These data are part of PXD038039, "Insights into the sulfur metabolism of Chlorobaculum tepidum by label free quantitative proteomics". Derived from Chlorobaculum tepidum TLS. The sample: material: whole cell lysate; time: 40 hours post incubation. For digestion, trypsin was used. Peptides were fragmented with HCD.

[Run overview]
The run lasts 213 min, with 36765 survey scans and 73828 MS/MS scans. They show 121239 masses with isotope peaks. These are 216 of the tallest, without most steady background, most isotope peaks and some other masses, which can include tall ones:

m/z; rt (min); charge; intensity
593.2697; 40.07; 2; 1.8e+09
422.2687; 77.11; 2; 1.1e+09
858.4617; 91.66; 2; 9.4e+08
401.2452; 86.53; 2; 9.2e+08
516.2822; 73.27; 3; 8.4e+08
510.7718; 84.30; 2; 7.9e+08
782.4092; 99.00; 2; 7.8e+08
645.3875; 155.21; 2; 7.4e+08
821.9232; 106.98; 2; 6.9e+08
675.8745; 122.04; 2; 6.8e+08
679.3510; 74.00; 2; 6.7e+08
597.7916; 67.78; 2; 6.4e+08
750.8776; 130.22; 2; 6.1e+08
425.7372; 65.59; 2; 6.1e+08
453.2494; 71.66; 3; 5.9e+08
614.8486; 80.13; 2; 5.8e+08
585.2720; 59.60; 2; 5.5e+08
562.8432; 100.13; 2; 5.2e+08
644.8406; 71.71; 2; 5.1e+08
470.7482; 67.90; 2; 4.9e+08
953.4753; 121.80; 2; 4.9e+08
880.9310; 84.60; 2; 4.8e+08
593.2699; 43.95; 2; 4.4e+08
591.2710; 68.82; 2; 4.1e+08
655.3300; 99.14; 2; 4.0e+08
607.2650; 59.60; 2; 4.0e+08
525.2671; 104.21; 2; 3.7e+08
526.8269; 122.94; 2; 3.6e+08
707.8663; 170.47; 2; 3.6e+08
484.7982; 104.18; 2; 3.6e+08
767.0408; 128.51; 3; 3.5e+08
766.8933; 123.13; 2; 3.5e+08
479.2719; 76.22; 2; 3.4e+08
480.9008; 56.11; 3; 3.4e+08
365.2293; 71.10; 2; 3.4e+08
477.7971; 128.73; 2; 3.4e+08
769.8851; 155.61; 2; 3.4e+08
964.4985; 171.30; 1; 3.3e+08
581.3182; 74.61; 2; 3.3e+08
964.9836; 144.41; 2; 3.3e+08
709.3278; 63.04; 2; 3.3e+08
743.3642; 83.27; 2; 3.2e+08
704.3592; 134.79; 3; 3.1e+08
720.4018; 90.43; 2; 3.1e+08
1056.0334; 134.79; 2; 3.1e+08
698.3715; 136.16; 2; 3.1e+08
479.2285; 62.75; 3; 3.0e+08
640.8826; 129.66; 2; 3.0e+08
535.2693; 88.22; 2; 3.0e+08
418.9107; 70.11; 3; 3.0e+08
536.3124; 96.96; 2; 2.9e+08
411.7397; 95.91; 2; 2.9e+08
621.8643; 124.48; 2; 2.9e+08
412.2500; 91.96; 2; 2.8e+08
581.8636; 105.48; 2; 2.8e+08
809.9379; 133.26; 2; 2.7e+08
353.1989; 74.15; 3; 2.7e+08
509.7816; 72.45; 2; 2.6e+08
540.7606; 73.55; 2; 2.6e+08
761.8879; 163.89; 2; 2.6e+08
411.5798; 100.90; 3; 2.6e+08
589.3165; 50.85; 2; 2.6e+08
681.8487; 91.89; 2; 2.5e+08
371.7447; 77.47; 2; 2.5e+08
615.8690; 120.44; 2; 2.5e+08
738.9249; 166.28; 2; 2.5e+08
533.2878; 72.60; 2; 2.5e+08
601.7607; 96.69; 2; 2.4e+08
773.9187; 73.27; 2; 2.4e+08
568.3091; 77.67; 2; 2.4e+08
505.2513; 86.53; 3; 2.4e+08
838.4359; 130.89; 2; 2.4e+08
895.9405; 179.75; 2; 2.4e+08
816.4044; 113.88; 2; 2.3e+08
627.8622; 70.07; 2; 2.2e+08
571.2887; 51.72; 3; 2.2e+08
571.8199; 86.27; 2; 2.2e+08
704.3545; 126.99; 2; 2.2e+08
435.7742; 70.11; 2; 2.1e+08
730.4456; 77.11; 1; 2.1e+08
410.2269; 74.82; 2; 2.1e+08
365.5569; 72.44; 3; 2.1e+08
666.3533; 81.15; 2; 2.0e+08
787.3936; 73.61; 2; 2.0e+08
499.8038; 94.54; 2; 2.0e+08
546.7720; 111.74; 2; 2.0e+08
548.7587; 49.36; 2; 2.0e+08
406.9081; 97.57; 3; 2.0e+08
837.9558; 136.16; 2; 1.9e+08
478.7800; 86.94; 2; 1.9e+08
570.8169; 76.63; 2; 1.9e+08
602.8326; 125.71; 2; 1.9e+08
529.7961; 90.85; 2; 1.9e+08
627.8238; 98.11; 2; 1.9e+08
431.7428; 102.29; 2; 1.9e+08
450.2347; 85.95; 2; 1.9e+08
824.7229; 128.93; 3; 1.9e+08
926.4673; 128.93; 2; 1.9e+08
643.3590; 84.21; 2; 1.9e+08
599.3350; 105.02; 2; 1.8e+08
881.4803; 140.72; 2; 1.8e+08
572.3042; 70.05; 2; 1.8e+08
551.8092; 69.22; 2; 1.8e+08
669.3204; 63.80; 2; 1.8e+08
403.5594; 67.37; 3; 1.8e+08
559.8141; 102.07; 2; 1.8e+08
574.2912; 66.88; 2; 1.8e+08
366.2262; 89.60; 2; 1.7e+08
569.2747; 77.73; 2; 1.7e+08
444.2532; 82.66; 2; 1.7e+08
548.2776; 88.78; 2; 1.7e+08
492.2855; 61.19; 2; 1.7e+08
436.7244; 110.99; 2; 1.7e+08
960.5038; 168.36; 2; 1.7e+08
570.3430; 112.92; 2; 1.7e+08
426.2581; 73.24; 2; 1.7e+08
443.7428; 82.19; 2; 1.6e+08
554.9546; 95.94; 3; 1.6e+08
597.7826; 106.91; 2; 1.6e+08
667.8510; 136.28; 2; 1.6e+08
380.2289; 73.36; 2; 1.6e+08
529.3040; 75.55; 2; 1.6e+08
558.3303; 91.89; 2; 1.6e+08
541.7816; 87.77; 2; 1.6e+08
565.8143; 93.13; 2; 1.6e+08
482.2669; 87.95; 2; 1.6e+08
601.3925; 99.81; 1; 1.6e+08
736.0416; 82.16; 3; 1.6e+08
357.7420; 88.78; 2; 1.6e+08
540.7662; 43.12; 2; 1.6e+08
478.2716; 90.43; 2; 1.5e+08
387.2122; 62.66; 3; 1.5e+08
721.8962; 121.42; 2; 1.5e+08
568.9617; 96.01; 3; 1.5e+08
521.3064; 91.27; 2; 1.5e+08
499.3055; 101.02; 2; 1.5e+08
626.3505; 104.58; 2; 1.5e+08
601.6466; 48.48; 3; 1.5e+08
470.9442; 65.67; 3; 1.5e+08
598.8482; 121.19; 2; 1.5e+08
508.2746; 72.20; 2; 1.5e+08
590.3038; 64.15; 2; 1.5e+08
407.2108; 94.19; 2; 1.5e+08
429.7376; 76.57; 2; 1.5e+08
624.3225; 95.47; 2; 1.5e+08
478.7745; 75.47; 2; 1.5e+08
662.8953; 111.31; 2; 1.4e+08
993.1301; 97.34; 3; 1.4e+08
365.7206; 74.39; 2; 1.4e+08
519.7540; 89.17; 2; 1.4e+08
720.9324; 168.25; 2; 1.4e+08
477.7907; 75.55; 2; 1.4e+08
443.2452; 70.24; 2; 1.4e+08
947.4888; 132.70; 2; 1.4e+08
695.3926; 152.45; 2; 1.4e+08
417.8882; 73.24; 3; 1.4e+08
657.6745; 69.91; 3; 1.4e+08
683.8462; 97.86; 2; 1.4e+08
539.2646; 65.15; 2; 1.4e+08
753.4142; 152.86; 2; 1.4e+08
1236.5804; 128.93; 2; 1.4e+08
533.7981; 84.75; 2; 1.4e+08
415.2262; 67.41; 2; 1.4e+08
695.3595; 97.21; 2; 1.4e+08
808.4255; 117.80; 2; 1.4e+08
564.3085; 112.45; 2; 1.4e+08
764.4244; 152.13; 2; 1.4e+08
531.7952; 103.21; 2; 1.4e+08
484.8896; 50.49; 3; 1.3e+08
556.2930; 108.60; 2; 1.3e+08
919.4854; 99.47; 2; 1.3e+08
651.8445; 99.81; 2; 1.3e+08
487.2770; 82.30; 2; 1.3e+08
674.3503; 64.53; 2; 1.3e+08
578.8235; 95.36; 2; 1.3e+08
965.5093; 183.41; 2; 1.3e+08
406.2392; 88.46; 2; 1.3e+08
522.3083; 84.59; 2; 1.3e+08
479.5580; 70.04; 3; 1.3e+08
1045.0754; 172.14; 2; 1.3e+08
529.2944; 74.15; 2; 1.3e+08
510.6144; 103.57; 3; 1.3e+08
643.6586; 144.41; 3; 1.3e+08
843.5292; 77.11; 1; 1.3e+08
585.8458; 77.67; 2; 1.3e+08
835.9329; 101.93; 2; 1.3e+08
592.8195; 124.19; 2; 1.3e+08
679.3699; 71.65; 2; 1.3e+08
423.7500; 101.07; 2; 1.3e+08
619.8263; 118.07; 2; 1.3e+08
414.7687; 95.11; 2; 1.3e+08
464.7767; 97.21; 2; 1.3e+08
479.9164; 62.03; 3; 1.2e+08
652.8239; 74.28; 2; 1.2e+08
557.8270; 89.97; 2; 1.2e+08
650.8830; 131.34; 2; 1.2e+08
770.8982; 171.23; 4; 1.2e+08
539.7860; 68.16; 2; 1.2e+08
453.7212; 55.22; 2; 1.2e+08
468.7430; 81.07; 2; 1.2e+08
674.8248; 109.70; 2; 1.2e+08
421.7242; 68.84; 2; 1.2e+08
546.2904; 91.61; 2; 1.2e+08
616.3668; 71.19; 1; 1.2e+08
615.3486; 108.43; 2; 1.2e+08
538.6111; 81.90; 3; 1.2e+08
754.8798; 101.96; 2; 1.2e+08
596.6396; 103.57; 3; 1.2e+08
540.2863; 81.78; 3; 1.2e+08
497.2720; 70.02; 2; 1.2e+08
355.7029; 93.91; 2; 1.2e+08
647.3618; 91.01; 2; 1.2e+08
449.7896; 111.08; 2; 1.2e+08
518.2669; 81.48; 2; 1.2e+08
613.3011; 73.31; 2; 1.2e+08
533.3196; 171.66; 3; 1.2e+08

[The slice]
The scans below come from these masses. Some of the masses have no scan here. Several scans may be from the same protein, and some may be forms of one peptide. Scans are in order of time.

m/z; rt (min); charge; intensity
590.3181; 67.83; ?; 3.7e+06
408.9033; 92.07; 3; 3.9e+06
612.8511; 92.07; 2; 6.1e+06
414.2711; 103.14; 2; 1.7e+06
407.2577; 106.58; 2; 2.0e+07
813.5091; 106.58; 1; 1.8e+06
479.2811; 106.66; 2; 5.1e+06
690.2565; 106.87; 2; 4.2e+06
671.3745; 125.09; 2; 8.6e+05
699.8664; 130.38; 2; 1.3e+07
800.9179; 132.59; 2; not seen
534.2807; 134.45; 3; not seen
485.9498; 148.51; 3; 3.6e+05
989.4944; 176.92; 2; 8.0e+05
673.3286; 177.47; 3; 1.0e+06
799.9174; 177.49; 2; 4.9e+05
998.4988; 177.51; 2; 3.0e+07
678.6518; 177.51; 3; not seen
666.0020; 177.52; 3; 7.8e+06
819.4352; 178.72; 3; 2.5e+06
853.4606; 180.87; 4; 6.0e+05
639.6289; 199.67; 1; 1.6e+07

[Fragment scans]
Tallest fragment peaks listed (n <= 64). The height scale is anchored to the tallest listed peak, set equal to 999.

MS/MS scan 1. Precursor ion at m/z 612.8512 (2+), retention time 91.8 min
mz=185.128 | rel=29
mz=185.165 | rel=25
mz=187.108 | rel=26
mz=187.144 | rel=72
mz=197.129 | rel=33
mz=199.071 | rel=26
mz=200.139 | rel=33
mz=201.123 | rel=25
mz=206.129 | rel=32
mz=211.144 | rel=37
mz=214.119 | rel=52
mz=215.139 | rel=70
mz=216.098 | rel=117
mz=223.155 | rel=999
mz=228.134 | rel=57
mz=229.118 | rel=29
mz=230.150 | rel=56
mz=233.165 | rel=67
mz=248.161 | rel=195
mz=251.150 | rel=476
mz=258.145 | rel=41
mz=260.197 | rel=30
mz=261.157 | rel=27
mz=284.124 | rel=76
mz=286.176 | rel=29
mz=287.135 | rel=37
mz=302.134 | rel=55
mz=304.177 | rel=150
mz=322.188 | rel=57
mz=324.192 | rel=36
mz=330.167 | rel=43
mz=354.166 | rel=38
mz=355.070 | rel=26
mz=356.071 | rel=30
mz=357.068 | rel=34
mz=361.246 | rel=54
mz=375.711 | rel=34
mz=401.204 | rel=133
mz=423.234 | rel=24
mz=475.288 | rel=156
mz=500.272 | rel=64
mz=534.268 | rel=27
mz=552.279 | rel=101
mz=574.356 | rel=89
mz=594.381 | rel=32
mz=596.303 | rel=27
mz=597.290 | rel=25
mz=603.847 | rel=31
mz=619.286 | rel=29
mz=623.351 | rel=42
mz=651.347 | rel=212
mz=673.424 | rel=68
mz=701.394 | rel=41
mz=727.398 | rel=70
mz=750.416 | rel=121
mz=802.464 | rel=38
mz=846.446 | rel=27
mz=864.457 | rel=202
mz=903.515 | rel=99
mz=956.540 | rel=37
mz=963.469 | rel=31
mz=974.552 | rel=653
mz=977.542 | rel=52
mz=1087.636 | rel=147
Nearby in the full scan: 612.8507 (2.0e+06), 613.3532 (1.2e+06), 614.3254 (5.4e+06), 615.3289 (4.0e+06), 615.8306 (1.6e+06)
Peptide: HIATEVVNITK
Confidence in the match: firm
Not ruled out: -
Source protein: ATP phosphoribosyltransferase (hisG, Q8KB10)
Explained peaks:
int(IA) 185.128
int(IT-CO) 187.144
int(IT-H2O) 197.129
int(NI-CO) 200.139
int(EV-CO) 201.123
int(VN) 214.119
int(IT) 215.139
a_2 223.155
int(NI) 228.134
int(EV) 229.118
y_2-H2O 230.150
y_2 248.161
b_2 251.150
int(ATE-H2O) 284.124
int(IAT) 286.176
int(ATE) 302.134
b_3-H2O 304.177
b_3 322.188
int(TEV) 330.167
y_3 361.246
b_7^2+ 375.711
int(ATEV) 401.204
b_4 423.234
y_4 475.288
b_5-H2O 534.268
b_5 552.279
y_5 574.356
precursor-H2O^2+ 603.847
a_6 623.351
b_6 651.347
y_6 673.424
b_7 750.416
y_7 802.464
b_8-H2O 846.446
b_8 864.457
y_8 903.515
y_9-H2O 956.540
y_9 974.552
b_9 977.542
y_10 1087.636

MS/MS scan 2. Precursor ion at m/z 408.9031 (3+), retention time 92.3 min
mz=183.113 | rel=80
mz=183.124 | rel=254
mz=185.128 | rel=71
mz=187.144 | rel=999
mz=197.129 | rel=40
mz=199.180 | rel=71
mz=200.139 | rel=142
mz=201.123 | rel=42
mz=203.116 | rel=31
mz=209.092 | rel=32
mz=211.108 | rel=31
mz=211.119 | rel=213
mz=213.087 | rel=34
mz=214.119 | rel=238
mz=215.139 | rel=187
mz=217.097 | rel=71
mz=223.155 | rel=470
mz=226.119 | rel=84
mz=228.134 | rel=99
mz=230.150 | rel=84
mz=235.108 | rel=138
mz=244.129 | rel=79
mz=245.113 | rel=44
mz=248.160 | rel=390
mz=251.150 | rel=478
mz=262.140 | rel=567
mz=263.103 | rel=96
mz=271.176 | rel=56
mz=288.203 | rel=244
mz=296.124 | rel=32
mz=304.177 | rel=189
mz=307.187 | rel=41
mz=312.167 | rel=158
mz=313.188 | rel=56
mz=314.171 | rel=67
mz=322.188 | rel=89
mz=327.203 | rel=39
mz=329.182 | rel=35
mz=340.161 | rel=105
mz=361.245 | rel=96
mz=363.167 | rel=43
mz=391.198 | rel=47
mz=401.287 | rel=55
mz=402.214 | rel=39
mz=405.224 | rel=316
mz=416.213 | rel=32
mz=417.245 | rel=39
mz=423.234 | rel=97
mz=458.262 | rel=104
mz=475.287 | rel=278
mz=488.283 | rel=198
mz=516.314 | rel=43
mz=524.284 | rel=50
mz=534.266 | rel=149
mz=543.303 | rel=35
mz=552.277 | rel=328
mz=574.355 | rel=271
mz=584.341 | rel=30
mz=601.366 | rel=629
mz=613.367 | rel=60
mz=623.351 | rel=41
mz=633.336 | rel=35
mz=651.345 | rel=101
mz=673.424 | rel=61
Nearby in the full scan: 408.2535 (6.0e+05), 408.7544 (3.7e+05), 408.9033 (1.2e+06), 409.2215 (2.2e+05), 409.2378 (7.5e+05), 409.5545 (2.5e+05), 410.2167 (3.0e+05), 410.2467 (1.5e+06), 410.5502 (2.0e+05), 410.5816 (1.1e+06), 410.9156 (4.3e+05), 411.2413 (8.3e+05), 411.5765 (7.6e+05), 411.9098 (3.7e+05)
The same neutral mass as scan 1, at another charge. The peaks in common include that scan's b_4, b_5, b_6, y_2, y_3, y_4, y_5 and y_6.
Peptide: HIATEVVNITK
Confidence in the match: firm
Not ruled out: -
Source protein: ATP phosphoribosyltransferase (hisG, Q8KB10)
Explained peaks:
b_4-H2O^2+ 203.116
a_2 223.155
y_2-H2O 230.150
y_2 248.160
b_2 251.150
b_3-H2O 304.177
int(VVN) 313.188
b_3 322.188
int(VNI) 327.203
int(NIT) 329.182
y_3 361.245
b_4-H2O 405.224
b_4 423.234
y_4-NH3 458.262
y_4 475.287
a_5 524.284
b_5-H2O 534.266
b_5 552.277
y_5 574.355
a_6 623.351
b_6-H2O 633.336
b_6 651.345
y_6 673.424

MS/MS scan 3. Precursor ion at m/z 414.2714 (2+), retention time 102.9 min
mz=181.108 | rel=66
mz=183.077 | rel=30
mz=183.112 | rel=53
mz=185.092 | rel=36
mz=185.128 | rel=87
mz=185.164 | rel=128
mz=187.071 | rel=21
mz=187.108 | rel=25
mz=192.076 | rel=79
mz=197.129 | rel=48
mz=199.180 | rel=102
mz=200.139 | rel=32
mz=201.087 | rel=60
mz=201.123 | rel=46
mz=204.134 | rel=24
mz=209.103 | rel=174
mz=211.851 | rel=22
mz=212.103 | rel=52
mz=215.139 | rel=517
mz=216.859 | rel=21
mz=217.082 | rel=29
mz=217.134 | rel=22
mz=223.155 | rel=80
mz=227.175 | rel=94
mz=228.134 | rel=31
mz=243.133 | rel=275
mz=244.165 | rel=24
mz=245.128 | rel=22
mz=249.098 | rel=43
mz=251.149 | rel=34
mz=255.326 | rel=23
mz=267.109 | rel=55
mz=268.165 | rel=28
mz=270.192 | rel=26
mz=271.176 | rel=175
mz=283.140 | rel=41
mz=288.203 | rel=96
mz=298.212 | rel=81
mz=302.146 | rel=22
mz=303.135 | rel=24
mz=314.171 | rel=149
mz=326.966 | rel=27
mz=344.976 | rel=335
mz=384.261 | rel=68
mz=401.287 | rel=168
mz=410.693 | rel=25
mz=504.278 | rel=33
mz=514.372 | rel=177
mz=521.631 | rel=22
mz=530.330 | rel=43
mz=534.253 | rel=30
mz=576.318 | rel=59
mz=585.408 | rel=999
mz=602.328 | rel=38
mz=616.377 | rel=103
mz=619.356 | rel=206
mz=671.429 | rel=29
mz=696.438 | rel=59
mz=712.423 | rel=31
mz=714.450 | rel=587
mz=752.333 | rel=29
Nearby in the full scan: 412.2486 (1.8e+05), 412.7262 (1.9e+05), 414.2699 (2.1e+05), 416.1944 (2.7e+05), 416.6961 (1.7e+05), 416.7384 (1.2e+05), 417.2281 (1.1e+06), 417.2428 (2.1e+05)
Peptide: IEALIIR
Confidence in the match: tentative
Not ruled out: LEAILIR (tentative)
Source protein: ATP phosphoribosyltransferase (hisG, Q8KB10)
Explained peaks, assuming the first:
int(EA-H2O) 183.077
int(AL) 185.128
int(LI-CO) 199.180
int(EA) 201.087
a_2 215.139
int(LI) 227.175
b_2 243.133
y_2-H2O 270.192
y_2-NH3 271.176
y_2 288.203
int(ALI) 298.212
b_3 314.171
y_3-NH3 384.261
y_3 401.287
y_4 514.372
y_5 585.408
y_6-H2O 696.438
y_6 714.450

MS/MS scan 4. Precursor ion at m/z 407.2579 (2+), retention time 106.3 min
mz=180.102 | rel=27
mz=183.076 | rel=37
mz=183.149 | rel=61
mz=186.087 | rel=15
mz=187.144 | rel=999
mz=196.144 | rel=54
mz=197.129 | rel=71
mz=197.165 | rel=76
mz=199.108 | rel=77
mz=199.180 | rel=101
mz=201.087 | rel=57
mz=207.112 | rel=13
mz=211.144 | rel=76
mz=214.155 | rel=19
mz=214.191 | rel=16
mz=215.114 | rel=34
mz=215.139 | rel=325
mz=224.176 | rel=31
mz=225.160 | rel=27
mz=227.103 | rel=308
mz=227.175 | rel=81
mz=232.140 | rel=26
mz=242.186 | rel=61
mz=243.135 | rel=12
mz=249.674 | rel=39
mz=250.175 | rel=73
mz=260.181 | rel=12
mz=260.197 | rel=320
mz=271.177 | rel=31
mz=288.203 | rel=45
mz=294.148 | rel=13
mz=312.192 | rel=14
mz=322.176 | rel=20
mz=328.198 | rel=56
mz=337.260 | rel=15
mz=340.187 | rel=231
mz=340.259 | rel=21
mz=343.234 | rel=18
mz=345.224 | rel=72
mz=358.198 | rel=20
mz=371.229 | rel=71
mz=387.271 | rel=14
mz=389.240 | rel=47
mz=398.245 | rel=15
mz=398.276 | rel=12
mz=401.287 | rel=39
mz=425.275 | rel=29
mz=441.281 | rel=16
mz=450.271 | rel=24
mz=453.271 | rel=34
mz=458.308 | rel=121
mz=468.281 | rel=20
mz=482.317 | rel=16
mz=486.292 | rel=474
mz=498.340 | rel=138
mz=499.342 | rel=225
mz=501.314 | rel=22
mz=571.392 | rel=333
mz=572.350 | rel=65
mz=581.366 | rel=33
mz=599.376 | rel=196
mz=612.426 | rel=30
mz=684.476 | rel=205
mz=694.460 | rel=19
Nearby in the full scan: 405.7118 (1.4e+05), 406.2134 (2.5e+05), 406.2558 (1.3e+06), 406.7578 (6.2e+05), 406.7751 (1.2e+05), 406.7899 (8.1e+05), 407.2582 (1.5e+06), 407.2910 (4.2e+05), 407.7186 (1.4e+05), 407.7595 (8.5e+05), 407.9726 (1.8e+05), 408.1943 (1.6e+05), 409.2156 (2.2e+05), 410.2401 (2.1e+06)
Peptide: TLIPELK
Confidence in the match: firm
Not ruled out: -
Source protein: ATP phosphoribosyltransferase (hisG, Q8KB10)
Explained peaks:
int(IP-CO) 183.149
a_2 187.144
b_2-H2O 197.129
int(PE-CO) 199.108
int(LI-CO) 199.180
int(IP) 211.144
b_2 215.139
int(PE) 227.103
int(LI) 227.175
int(EL) 243.135
y_2 260.197
int(IPE-H2O) 322.176
int(IPE) 340.187
y_3-H2O 371.229
y_3 389.240
b_4 425.275
int(LIPE) 453.271
y_4-H2O 468.281
y_4 486.292
y_5-H2O 581.366
y_5 599.376
Further peaks fit a co-eluting peptide: KLLILGR (2+), giving y_2 232.140, b_2 242.186, y_3 345.224, y_4 458.308, y_5 571.392, y_6 684.476

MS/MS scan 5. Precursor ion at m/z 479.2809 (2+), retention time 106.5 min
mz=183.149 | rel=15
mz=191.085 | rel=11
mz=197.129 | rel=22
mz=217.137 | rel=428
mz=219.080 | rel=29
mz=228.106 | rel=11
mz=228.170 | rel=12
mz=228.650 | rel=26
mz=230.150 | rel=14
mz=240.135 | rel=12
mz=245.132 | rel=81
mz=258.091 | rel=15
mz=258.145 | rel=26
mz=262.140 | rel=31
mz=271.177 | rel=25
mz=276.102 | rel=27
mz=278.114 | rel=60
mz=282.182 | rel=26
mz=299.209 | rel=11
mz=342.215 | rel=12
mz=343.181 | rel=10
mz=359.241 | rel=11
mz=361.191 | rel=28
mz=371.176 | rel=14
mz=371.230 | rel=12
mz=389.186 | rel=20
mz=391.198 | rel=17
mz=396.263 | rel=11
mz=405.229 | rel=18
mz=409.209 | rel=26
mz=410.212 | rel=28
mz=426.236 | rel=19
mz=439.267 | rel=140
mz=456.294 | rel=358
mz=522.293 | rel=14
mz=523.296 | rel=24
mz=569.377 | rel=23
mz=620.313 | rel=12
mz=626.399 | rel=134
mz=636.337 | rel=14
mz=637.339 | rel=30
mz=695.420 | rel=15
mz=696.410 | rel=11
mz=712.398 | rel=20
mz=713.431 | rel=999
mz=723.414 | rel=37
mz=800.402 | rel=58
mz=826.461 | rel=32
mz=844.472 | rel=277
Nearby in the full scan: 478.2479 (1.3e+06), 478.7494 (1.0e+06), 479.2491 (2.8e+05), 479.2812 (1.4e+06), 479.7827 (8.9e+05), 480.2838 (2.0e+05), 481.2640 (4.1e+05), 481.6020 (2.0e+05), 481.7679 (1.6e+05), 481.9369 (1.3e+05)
Peptide: IMSGIPALR
Confidence in the match: firm
Not ruled out: -
Source protein: ATP phosphoribosyltransferase (hisG, Q8KB10)
Explained peaks:
int(MS-CO) 191.085
a_2 217.137
int(MS) 219.080
y_4^2+ 228.650
int(SGI-H2O) 240.135
b_2 245.132
int(MSG-H2O) 258.091
int(SGI) 258.145
y_2-NH3 271.177
int(MSG) 276.102
int(IPA) 282.182
y_3-NH3 342.215
y_3 359.241
a_4 361.191
b_4-H2O 371.176
b_4 389.186
y_4-NH3 439.267
y_4 456.294
y_5 569.377
y_6 626.399
y_7-H2O 695.420
y_7-NH3 696.410
y_7 713.431
y_8-H2O 826.461
y_8 844.472

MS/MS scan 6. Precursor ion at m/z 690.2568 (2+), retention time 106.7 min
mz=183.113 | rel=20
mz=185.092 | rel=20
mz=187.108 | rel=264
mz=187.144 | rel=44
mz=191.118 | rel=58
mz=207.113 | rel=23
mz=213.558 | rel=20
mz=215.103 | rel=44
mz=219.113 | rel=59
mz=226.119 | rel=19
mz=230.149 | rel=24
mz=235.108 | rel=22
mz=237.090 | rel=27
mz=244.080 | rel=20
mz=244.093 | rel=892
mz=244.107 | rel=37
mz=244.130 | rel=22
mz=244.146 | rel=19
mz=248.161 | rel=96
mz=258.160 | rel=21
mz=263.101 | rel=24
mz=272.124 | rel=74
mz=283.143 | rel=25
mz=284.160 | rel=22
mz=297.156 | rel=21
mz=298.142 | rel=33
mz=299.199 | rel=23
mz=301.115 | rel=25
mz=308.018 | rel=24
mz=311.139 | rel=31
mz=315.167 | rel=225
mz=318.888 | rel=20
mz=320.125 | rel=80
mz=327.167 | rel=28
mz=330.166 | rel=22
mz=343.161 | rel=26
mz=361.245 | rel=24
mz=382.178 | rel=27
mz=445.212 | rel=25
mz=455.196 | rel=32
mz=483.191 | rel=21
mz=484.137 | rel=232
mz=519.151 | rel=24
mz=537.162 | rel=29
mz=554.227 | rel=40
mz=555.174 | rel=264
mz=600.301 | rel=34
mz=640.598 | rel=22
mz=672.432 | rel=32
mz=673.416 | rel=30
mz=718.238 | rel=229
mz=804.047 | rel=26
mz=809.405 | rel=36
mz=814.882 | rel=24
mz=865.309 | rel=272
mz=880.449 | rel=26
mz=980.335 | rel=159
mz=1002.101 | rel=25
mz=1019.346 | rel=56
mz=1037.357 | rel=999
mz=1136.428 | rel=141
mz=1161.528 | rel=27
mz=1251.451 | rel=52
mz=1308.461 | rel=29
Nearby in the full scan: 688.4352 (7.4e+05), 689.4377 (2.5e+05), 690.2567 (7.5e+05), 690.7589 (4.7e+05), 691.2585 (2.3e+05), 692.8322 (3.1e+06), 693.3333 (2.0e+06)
Peptide: none found

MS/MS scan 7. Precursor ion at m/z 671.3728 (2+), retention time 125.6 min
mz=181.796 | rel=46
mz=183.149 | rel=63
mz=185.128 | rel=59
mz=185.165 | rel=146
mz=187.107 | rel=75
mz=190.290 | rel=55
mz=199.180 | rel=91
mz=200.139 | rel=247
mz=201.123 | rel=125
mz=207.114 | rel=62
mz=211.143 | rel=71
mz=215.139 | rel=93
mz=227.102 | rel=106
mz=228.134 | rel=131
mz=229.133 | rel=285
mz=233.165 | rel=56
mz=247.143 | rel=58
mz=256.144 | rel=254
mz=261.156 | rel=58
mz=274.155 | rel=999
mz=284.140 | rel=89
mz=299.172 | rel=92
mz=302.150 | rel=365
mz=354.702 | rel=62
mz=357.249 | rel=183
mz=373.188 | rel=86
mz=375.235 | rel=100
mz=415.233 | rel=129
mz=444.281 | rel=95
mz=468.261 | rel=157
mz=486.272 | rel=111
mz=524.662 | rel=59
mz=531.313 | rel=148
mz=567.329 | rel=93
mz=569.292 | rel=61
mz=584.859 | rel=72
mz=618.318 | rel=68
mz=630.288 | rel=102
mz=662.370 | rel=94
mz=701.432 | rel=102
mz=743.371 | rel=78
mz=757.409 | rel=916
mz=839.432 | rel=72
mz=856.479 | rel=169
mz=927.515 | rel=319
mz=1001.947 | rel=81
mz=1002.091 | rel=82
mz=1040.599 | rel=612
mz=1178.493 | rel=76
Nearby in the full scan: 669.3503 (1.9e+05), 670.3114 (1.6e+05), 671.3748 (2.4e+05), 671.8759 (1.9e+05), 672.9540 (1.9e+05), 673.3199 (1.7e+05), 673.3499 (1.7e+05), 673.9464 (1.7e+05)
Peptide: W(ox)VLAVPESSPIK
Confidence in the match: fair
Not ruled out: -
Source protein: ATP phosphoribosyltransferase (hisG, Q8KB10), if the peptide is right
Explained peaks:
int(PI-CO) 183.149
int(LA) 185.128
int(PI) 211.143
int(PE) 227.102
a_2 274.155
b_2-H2O 284.140
b_2 302.150
y_3 357.249
b_3 415.233
y_4 444.281
b_4-H2O 468.261
b_4 486.272
y_5 531.313
b_5-H2O 567.329
precursor-H2O^2+ 662.370
y_7 757.409
y_8 856.479
y_9 927.515
y_10 1040.599

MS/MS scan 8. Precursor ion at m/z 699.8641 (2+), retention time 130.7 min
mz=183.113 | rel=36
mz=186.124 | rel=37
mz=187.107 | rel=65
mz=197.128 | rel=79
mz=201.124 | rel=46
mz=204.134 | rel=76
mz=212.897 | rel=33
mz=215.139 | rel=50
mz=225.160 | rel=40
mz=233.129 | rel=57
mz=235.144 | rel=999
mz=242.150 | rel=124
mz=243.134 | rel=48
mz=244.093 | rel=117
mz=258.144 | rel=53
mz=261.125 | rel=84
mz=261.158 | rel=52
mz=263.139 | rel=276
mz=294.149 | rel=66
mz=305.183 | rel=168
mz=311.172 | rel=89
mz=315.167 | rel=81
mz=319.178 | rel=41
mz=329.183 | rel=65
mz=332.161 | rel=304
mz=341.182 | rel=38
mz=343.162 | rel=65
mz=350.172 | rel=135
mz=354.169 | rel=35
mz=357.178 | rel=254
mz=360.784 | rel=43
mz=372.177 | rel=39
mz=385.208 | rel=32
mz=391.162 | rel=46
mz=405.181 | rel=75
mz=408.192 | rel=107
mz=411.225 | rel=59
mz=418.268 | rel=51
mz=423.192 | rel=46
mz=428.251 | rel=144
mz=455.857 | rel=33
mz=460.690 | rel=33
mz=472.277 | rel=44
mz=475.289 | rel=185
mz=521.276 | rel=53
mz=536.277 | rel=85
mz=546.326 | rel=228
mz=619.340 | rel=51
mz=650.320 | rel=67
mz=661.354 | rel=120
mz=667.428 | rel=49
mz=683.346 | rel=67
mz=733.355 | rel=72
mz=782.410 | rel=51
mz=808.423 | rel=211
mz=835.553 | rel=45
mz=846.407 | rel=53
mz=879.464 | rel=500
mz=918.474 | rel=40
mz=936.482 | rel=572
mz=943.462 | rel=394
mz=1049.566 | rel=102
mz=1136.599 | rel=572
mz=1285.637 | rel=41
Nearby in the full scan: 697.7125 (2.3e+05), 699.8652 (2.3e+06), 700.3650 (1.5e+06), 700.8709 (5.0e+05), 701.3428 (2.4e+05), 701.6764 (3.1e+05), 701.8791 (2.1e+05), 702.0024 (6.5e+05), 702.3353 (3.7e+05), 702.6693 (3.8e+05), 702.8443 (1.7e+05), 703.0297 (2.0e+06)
Peptide: YVSLGAFDAGLTGK
Confidence in the match: firm
Not ruled out: -
Source protein: ATP phosphoribosyltransferase (hisG, Q8KB10)
Explained peaks:
int(SL-H2O) 183.113
y_2-H2O 186.124
y_2-NH3 187.107
int(LT-H2O) 197.128
int(SL) 201.124
y_2 204.134
int(LT) 215.139
a_2 235.144
int(DAG) 244.093
int(SLG) 258.144
b_2 263.139
y_3 305.183
int(SLGA) 329.183
b_3-H2O 332.161
b_3 350.172
int(GAFD) 391.162
int(AFDA) 405.181
y_4 418.268
y_5 475.289
y_6 546.326
y_7 661.354
y_8 808.423
y_9 879.464
y_10-H2O 918.474
y_10 936.482
y_11 1049.566
y_12 1136.599
Further peaks fit a co-eluting peptide: LGADVPYFLEM(ox)K (2+), giving b_3 242.150, y_2 294.149, b_4 357.178, y_3 423.192, y_4 536.277, y_5 683.346, y_6 846.407, y_7 943.462

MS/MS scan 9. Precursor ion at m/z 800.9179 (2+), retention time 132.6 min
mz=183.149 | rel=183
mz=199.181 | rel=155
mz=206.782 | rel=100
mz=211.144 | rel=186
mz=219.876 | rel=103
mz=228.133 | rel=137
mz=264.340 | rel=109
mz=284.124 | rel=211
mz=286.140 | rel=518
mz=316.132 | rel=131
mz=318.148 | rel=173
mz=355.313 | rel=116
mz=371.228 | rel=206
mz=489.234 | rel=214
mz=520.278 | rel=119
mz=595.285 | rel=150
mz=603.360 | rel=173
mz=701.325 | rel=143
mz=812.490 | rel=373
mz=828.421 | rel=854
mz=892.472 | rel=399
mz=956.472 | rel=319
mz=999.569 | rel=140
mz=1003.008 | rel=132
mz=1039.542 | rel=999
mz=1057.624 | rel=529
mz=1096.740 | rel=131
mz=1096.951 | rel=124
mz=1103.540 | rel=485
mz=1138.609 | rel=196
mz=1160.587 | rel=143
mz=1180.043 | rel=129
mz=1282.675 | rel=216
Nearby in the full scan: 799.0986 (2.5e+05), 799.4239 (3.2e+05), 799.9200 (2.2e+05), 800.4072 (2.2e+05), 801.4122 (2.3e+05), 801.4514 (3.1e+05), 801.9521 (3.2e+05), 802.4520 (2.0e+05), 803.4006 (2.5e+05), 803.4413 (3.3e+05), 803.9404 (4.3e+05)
Peptide: GIDLVFGGGHVGLM(ox)GR
Confidence in the match: tentative
Not ruled out: -
Source protein: Cytokinin riboside 5'-monophosphate phosphoribohydrolase (CT1272, Q8KCY5), if the peptide is right
Explained peaks:
b_3 286.140
y_10-CH4SO 892.472
y_10 956.472
y_11-CH4SO 1039.542
y_11 1103.540
y_12-CH4SO 1138.609

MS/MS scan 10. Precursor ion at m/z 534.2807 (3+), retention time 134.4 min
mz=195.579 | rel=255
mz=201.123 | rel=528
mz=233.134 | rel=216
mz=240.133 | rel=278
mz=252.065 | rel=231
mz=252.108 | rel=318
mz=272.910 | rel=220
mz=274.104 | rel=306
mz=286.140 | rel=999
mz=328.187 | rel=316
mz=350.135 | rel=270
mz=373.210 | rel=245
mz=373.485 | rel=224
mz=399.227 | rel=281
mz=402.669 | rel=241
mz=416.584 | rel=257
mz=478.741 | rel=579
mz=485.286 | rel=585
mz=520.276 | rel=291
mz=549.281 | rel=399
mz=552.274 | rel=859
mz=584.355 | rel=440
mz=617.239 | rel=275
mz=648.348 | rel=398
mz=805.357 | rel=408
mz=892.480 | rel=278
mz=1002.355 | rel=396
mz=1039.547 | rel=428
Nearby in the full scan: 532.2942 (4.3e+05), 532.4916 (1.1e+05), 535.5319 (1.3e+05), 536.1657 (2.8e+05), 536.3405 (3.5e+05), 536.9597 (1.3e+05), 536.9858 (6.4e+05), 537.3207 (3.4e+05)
Peptide: GIDLVFGGGHVGLM(ox)GR
Confidence in the match: good
Not ruled out: -
Source protein: Cytokinin riboside 5'-monophosphate phosphoribohydrolase (CT1272, Q8KCY5)
Explained peaks:
int(GGH) 252.108
b_3 286.140
int(DLV) 328.187
b_4 399.227
y_10^2+ 478.741
y_5-CH4SO 485.286
y_11-CH4SO^2+ 520.276
y_5 549.281
y_11^2+ 552.274
y_6-CH4SO 584.355
y_6 648.348
y_10-CH4SO 892.480
y_11-CH4SO 1039.547

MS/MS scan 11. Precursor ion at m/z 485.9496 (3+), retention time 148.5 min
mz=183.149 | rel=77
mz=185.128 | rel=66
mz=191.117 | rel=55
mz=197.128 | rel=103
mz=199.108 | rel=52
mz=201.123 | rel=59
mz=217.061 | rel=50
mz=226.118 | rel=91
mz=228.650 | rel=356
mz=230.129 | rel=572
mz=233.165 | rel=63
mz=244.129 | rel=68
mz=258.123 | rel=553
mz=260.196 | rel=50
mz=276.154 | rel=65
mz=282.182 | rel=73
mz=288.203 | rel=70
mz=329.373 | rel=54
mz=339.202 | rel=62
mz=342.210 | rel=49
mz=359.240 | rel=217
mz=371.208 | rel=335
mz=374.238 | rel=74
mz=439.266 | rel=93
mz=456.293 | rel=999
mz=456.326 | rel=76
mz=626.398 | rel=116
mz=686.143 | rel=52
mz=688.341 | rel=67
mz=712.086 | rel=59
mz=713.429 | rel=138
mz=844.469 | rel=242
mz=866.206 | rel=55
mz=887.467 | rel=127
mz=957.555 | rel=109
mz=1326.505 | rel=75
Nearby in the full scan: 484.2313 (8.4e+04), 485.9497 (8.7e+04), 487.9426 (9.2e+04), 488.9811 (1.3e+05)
Compared with scan 5, this peptide measures about 498.28 Da heavier. The peaks in common include that scan's y_3, y_4, y_4^2+, y_6, y_7 and y_8. Shifted by that mass: scan 5's b_4 to 887.467 (b_9 here).
Peptide: AALDKIMSGIPALR
Confidence in the match: firm
Not ruled out: -
Source protein: ATP phosphoribosyltransferase (hisG, Q8KB10)
Explained peaks:
int(AL) 185.128
y_4^2+ 228.650
int(DK) 244.129
int(IPA) 282.182
y_2 288.203
int(GIPA) 339.202
y_3-NH3 342.210
y_3 359.240
y_4-NH3 439.266
y_4 456.293
y_6 626.398
y_7 713.429
y_8 844.469
b_9 887.467
y_9 957.555

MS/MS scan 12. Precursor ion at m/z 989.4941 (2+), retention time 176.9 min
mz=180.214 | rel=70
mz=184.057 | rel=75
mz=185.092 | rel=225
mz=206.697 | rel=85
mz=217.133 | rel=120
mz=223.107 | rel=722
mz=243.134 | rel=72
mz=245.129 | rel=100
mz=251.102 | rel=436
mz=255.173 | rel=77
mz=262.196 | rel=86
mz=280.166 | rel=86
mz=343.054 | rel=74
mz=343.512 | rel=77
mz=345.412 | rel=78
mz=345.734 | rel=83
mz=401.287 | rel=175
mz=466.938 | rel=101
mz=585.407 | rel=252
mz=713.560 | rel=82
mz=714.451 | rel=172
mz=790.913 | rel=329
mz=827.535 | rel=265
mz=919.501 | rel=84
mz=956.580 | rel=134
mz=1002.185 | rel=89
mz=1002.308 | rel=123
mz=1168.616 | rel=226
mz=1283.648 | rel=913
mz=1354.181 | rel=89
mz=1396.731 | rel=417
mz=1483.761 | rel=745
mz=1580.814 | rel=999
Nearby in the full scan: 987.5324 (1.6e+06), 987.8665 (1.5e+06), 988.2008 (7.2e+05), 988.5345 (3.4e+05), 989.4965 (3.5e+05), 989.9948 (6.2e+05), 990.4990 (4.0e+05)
Peptide: SYFPSIDD(-h2o)DELEAILIR
Confidence in the match: tentative
Not ruled out: SYFPSIDDD(-h2o)ELEAILIR (tentative)
Source protein: ATP phosphoribosyltransferase (hisG, Q8KB10)
Explained peaks, assuming the first:
int(PS) 185.092
int(FP-CO) 217.133
a_2 223.107
int(EL) 243.134
int(FP) 245.129
b_2 251.102
y_3 401.287
y_5 585.407
y_6 714.451
y_14^2+ 790.913
y_7 827.535
y_8 956.580
y_10 1168.616
y_11 1283.648
y_12 1396.731
y_13 1483.761
y_14 1580.814

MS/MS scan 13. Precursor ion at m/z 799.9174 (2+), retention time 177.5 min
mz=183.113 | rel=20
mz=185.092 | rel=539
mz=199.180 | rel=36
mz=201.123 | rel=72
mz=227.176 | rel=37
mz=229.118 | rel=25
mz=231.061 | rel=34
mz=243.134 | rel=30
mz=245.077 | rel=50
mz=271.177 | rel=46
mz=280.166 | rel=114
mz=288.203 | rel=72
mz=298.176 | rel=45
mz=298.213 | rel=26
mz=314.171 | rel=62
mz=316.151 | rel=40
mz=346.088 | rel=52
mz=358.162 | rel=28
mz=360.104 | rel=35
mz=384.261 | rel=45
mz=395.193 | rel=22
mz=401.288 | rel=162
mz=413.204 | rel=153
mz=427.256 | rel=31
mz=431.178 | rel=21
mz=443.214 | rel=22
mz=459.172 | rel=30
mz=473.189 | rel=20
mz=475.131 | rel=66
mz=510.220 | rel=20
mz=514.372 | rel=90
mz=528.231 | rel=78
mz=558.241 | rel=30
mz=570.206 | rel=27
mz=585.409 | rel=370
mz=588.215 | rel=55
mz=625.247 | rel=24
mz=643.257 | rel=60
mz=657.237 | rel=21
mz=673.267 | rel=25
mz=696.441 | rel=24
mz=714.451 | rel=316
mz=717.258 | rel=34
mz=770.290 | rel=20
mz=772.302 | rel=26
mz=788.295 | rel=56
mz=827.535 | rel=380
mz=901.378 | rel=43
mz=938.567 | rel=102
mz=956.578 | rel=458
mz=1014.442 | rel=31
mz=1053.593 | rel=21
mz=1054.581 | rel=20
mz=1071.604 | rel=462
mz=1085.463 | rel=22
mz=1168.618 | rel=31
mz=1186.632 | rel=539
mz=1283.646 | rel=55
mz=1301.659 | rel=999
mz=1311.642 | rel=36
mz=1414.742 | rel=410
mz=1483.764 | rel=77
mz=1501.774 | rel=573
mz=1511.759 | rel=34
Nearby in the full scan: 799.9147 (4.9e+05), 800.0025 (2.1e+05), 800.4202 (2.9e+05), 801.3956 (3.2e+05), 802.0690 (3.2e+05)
Peptide: PSIDDDELEAILIR
Confidence in the match: firm
Not ruled out: -
Source protein: ATP phosphoribosyltransferase (hisG, Q8KB10)
Explained peaks:
int(SI-H2O) 183.113
b_2 185.092
int(IL-CO) 199.180
int(SI) 201.123
int(IL) 227.176
int(ID) 229.118
int(DD) 231.061
int(EL) 243.134
int(DE) 245.077
y_2-NH3 271.177
b_3-H2O 280.166
y_2 288.203
b_3 298.176
int(AIL) 298.213
int(LEA) 314.171
int(SID) 316.151
int(DDD) 346.088
int(DEL) 358.162
int(DDE) 360.104
y_3-NH3 384.261
b_4-H2O 395.193
y_3 401.288
b_4 413.204
int(LEAI) 427.256
int(SIDD) 431.178
int(ELEA) 443.214
int(IDDD) 459.172
int(DDEL) 473.189
int(DDDE) 475.131
b_5-H2O 510.220
y_4 514.372
b_5 528.231
y_5 585.409
b_6-H2O 625.247
b_6 643.257
y_6-H2O 696.441
y_6 714.451
b_7 772.302
y_7 827.535
y_8-H2O 938.567
y_8 956.578
y_9-H2O 1053.593
y_9-NH3 1054.581
y_9 1071.604
b_10 1085.463
y_10-H2O 1168.618
y_10 1186.632
y_11-H2O 1283.646
y_11 1301.659
b_12 1311.642
y_12 1414.742
y_13-H2O 1483.764
y_13 1501.774

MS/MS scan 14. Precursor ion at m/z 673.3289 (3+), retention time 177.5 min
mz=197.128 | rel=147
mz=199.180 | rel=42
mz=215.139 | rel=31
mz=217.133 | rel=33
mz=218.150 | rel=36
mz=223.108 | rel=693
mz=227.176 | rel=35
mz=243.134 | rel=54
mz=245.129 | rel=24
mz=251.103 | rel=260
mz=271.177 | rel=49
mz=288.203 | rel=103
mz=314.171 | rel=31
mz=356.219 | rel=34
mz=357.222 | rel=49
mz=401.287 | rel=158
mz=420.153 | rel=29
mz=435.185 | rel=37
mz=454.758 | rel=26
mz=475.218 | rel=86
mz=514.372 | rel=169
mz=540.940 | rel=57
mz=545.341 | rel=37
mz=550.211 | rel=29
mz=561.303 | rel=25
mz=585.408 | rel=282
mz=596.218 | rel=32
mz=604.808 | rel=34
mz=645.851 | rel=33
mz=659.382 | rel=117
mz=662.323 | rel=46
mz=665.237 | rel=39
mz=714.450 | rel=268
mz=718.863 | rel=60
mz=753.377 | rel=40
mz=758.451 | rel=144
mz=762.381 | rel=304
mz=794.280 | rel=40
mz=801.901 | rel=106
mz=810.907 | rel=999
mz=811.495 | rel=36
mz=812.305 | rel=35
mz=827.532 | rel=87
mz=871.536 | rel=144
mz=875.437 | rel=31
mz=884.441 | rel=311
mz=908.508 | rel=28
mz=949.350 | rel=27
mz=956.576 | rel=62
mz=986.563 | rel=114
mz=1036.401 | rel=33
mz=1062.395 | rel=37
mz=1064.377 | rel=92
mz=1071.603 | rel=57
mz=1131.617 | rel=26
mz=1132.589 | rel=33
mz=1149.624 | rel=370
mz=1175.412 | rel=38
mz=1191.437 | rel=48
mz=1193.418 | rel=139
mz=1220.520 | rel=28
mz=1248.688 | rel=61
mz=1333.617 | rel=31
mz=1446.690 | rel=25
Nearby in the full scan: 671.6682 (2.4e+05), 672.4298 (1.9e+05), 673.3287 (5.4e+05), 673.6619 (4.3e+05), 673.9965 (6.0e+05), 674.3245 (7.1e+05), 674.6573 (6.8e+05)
Against scan 13, this peptide measures about 419.14 Da heavier. The two peak together, so the shorter may have broken off the longer in the ion source. Shared peaks include scan 13's y_2, y_3, y_4, y_5, y_6, y_7, y_8 and y_9. Shifted by that mass: scan 13's b_6 to 1062.395 (b_9 here), b_7 to 1191.437 (b_10 here).
Peptide: SYFPSIDDDELEAILIR with a sodium ion in place of a proton (+21.982 Da); the site is not settled
Confidence in the match: good
Not ruled out: -
Source protein: ATP phosphoribosyltransferase (hisG, Q8KB10)
Explained peaks:
int(IL-CO) 199.180
int(EL-CO) 215.139
int(FP-CO) 217.133
a_2 223.108
int(IL) 227.176
int(EL) 243.134
int(FP) 245.129
b_2 251.103
y_2-NH3 271.177
y_2 288.203
int(LEA) 314.171
y_3 401.287
y_4 514.372
y_14^3+ 540.940
int(PSIDD(na)) 550.211
y_5 585.408
y_10^2+ 604.808
y_11^2+ 662.323
int(PSIDD(na)D) 665.237
y_6 714.450
y_12^2+ 718.863
y_13-H2O^2+ 753.377
y_13^2+ 762.381
y_14-H2O^2+ 801.901
y_14^2+ 810.907
y_7 827.532
y_15-H2O^2+ 875.437
y_15^2+ 884.441
y_8 956.576
b_9 1062.395
y_9 1071.603
b_10 1191.437

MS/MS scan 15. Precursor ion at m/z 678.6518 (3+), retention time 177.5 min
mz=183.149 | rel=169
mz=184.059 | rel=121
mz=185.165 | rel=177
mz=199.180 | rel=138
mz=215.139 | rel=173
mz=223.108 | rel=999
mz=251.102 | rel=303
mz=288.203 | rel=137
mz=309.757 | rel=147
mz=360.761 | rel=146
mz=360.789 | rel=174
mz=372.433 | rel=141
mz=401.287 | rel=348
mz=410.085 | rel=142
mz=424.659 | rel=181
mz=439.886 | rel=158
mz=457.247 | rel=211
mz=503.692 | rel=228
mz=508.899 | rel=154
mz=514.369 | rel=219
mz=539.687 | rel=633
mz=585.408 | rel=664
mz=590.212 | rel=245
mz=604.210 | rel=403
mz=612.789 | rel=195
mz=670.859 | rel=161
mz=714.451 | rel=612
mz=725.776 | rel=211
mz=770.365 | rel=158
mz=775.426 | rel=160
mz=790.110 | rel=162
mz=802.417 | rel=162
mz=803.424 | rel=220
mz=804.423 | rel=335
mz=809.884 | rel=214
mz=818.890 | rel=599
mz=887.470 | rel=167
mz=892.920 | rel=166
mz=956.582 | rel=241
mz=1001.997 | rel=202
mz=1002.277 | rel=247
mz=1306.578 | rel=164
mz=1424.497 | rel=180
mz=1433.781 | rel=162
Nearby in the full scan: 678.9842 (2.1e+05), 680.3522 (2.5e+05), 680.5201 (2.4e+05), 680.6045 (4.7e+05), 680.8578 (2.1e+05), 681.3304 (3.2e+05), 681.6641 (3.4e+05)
Relative to scan 14, the neutral mass is about 15.97 Da heavier. Recurring here: scan 14's b_2, y_2, y_3, y_4, y_5, y_6 and y_8. Moved by the same mass, divided by the ion's charge: that scan's y_10^2+ to 612.789, y_13^2+ to 770.365, y_14^2+ to 818.890.
Peptide: SYFPSIDDDELEAILIR + a calcium ion in place of two protons (+37.947 Da) (site open)
Confidence in the match: good
Not ruled out: -
Source protein: ATP phosphoribosyltransferase (hisG, Q8KB10)
Explained peaks:
a_2 223.108
b_2 251.102
y_2 288.203
y_3 401.287
y_4 514.369
y_5 585.408
y_10^2+ 612.789
y_6 714.451
y_13^2+ 770.365
y_14-H2O^2+ 809.884
y_14^2+ 818.890
y_8 956.582

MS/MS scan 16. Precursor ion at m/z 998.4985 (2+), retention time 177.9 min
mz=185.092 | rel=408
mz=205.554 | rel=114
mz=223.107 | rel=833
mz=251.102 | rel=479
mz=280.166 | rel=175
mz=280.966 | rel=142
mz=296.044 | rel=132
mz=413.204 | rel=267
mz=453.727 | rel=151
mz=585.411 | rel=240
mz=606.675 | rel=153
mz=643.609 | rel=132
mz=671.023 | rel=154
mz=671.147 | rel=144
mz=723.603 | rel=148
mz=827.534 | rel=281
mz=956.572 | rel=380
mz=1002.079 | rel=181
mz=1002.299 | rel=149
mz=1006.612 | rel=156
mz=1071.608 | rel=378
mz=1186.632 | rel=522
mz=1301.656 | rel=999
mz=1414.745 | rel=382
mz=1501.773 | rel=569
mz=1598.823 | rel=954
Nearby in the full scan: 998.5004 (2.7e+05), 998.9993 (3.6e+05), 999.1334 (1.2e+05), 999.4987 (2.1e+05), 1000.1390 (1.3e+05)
Compared with scan 14, the neutral mass is about 21.98 Da lighter. The peaks in common include that scan's b_2, y_5, y_7, y_8 and y_9.
Peptide: SYFPSIDDDELEAILIR
Confidence in the match: firm
Not ruled out: -
Source protein: ATP phosphoribosyltransferase (hisG, Q8KB10)
Explained peaks:
int(PS) 185.092
a_2 223.107
b_2 251.102
int(PSID) 413.204
y_5 585.411
y_7 827.534
y_8 956.572
y_9 1071.608
y_10 1186.632
y_11 1301.656
y_12 1414.745
y_13 1501.773
y_14 1598.823

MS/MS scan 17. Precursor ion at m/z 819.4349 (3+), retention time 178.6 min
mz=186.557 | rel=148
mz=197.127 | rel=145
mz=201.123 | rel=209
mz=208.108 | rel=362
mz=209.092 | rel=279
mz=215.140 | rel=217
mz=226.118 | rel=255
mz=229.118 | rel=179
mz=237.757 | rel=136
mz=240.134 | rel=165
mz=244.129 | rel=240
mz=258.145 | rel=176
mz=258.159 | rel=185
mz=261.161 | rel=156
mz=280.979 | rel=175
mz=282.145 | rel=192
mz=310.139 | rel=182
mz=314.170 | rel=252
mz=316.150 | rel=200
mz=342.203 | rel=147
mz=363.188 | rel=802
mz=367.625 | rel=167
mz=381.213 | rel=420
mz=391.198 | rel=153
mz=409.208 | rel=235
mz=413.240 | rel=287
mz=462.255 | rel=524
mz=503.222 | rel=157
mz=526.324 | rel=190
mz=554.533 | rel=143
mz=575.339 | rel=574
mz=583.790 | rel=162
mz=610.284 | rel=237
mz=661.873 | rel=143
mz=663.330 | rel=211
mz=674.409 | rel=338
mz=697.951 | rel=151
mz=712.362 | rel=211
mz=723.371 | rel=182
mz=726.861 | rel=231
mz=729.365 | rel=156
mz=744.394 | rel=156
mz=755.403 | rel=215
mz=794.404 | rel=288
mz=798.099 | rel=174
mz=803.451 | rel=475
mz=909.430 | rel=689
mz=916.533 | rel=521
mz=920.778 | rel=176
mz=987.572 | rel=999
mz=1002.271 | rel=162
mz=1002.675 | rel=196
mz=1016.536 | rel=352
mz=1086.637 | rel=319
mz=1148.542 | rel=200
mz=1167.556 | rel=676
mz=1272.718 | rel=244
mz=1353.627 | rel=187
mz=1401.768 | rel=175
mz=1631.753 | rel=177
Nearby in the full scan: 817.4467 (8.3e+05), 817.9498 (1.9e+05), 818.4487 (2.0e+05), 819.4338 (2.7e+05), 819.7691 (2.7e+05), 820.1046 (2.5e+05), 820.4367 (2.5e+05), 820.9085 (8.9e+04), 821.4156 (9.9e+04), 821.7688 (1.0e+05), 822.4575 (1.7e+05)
Peptide: QPTVSDLADKEWVALEVIVSEK
Confidence in the match: firm
Not ruled out: -
Source protein: ATP phosphoribosyltransferase (hisG, Q8KB10)
Explained peaks:
int(TV) 201.123
b_2-H2O 208.108
b_2-NH3 209.092
b_2 226.118
int(DL) 229.118
int(DK) 244.129
y_2-H2O 258.145
b_3-NH3 310.139
int(ALE) 314.170
int(SDL) 316.150
int(LEV) 342.203
y_3 363.188
b_4-NH3 409.208
int(VALE) 413.240
y_4 462.255
y_5 575.339
b_11-H2O^2+ 583.790
b_6-H2O 610.284
y_6 674.409
b_7-H2O 723.371
b_13-NH3^2+ 726.861
y_20^3+ 744.394
b_8-H2O 794.404
y_7 803.451
b_9-H2O 909.430
y_8 916.533
y_9 987.572
y_10 1086.637
b_11-NH3 1167.556
y_11 1272.718
b_12-NH3 1353.627
y_12 1401.768

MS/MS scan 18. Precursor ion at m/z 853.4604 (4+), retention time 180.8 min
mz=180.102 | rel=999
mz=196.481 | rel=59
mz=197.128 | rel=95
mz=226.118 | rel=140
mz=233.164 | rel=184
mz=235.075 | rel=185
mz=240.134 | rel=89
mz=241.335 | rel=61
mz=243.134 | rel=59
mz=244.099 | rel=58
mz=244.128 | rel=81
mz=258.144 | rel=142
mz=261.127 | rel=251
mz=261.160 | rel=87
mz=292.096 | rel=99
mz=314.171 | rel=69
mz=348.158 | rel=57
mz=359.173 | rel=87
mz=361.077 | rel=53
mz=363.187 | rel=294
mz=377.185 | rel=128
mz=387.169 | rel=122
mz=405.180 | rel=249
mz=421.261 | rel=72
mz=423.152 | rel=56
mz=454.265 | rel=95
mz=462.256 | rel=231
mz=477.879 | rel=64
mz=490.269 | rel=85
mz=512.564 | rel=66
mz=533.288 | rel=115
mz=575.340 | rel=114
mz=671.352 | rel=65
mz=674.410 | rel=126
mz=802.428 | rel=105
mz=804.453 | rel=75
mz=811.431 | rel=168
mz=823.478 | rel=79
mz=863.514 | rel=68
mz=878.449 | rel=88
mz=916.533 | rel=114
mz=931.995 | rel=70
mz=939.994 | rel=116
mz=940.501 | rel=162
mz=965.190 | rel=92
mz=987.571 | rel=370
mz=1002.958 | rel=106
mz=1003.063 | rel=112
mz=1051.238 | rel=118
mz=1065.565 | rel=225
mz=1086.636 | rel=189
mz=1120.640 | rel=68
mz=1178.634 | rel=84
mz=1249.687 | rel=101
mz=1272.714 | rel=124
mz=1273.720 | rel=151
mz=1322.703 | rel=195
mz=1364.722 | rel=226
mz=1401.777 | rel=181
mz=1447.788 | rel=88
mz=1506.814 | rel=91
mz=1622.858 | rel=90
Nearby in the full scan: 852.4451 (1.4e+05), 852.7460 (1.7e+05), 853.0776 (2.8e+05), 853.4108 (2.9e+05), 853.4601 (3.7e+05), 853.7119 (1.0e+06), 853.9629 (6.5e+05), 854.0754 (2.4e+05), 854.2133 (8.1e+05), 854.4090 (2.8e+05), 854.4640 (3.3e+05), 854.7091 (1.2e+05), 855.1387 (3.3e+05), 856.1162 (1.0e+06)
Compared with scan 17, this peptide measures about 954.53 Da heavier. The peaks in common include that scan's y_3, y_4, y_5, y_6, y_8, y_9, y_10 and y_11.
Peptide: IM(ox)SGIPALRQPTVSDLADKEWVALEVIVSEK
Confidence in the match: good
Not ruled out: -
Source protein: ATP phosphoribosyltransferase (hisG, Q8KB10)
Explained peaks:
b_2-CH4SO 197.128
y_2-H2O 258.144
b_2 261.127
int(M(ox)SG) 292.096
int(ALE) 314.171
b_3 348.158
y_3 363.187
a_4 377.185
b_4-H2O 387.169
b_4 405.180
b_5-CH4SO 454.265
y_4 462.256
y_5 575.340
y_6 674.410
y_8 916.533
y_26^3+ 965.190
y_9 987.571
y_19^2+ 1065.565
y_10 1086.636
y_11 1272.714
y_11 M+1 1273.720

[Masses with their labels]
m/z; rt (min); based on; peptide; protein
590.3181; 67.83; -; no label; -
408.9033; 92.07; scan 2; HIATEVVNITK; hisG
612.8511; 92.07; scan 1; HIATEVVNITK; hisG
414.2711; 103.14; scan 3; IEALIIR (I or L uncertain); hisG
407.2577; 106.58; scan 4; TLIPELK; hisG
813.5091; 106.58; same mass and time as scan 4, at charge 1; TLIPELK; hisG
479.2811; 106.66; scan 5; IMSGIPALR; hisG
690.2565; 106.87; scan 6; no label; -
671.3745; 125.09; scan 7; W(ox)VLAVPESSPIK (uncertain); hisG, if the peptide is right
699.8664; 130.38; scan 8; YVSLGAFDAGLTGK; hisG
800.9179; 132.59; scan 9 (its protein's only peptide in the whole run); GIDLVFGGGHVGLM(ox)GR (uncertain); Cytokinin riboside 5'-monophosphate phosphoribohydrolase (Q8KCY5), if the peptide is right (rests on one peptide)
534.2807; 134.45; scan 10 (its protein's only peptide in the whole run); GIDLVFGGGHVGLM(ox)GR; Cytokinin riboside 5'-monophosphate phosphoribohydrolase (Q8KCY5) (rests on one peptide)
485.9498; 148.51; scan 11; AALDKIMSGIPALR; hisG
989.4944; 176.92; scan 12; SYFPSIDD(-h2o)DELEAILIR (site uncertain); hisG
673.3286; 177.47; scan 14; SYFPSIDDDELEAILIR + a sodium ion in place of a proton (+21.982 Da) (site open); hisG
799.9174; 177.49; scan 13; PSIDDDELEAILIR; hisG
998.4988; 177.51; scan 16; SYFPSIDDDELEAILIR; hisG
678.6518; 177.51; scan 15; SYFPSIDDDELEAILIR plus a calcium ion in place of two protons (+37.947 Da), site not determined; hisG
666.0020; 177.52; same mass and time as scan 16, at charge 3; SYFPSIDDDELEAILIR; hisG
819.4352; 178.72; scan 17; QPTVSDLADKEWVALEVIVSEK; hisG
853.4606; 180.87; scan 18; IM(ox)SGIPALRQPTVSDLADKEWVALEVIVSEK; hisG
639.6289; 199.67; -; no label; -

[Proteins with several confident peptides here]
- Scans 1, 2, 3, 4, 5, 8, 11, 12, 13, 14, 15, 16, 17 and 18: 10 peptides of ATP phosphoribosyltransferase (hisG, Q8KB10). These scans cover residues 37-53, 60-73, 121-131, 231-266 and 270-276 of its 293 residues. Scan 7 may belong here too.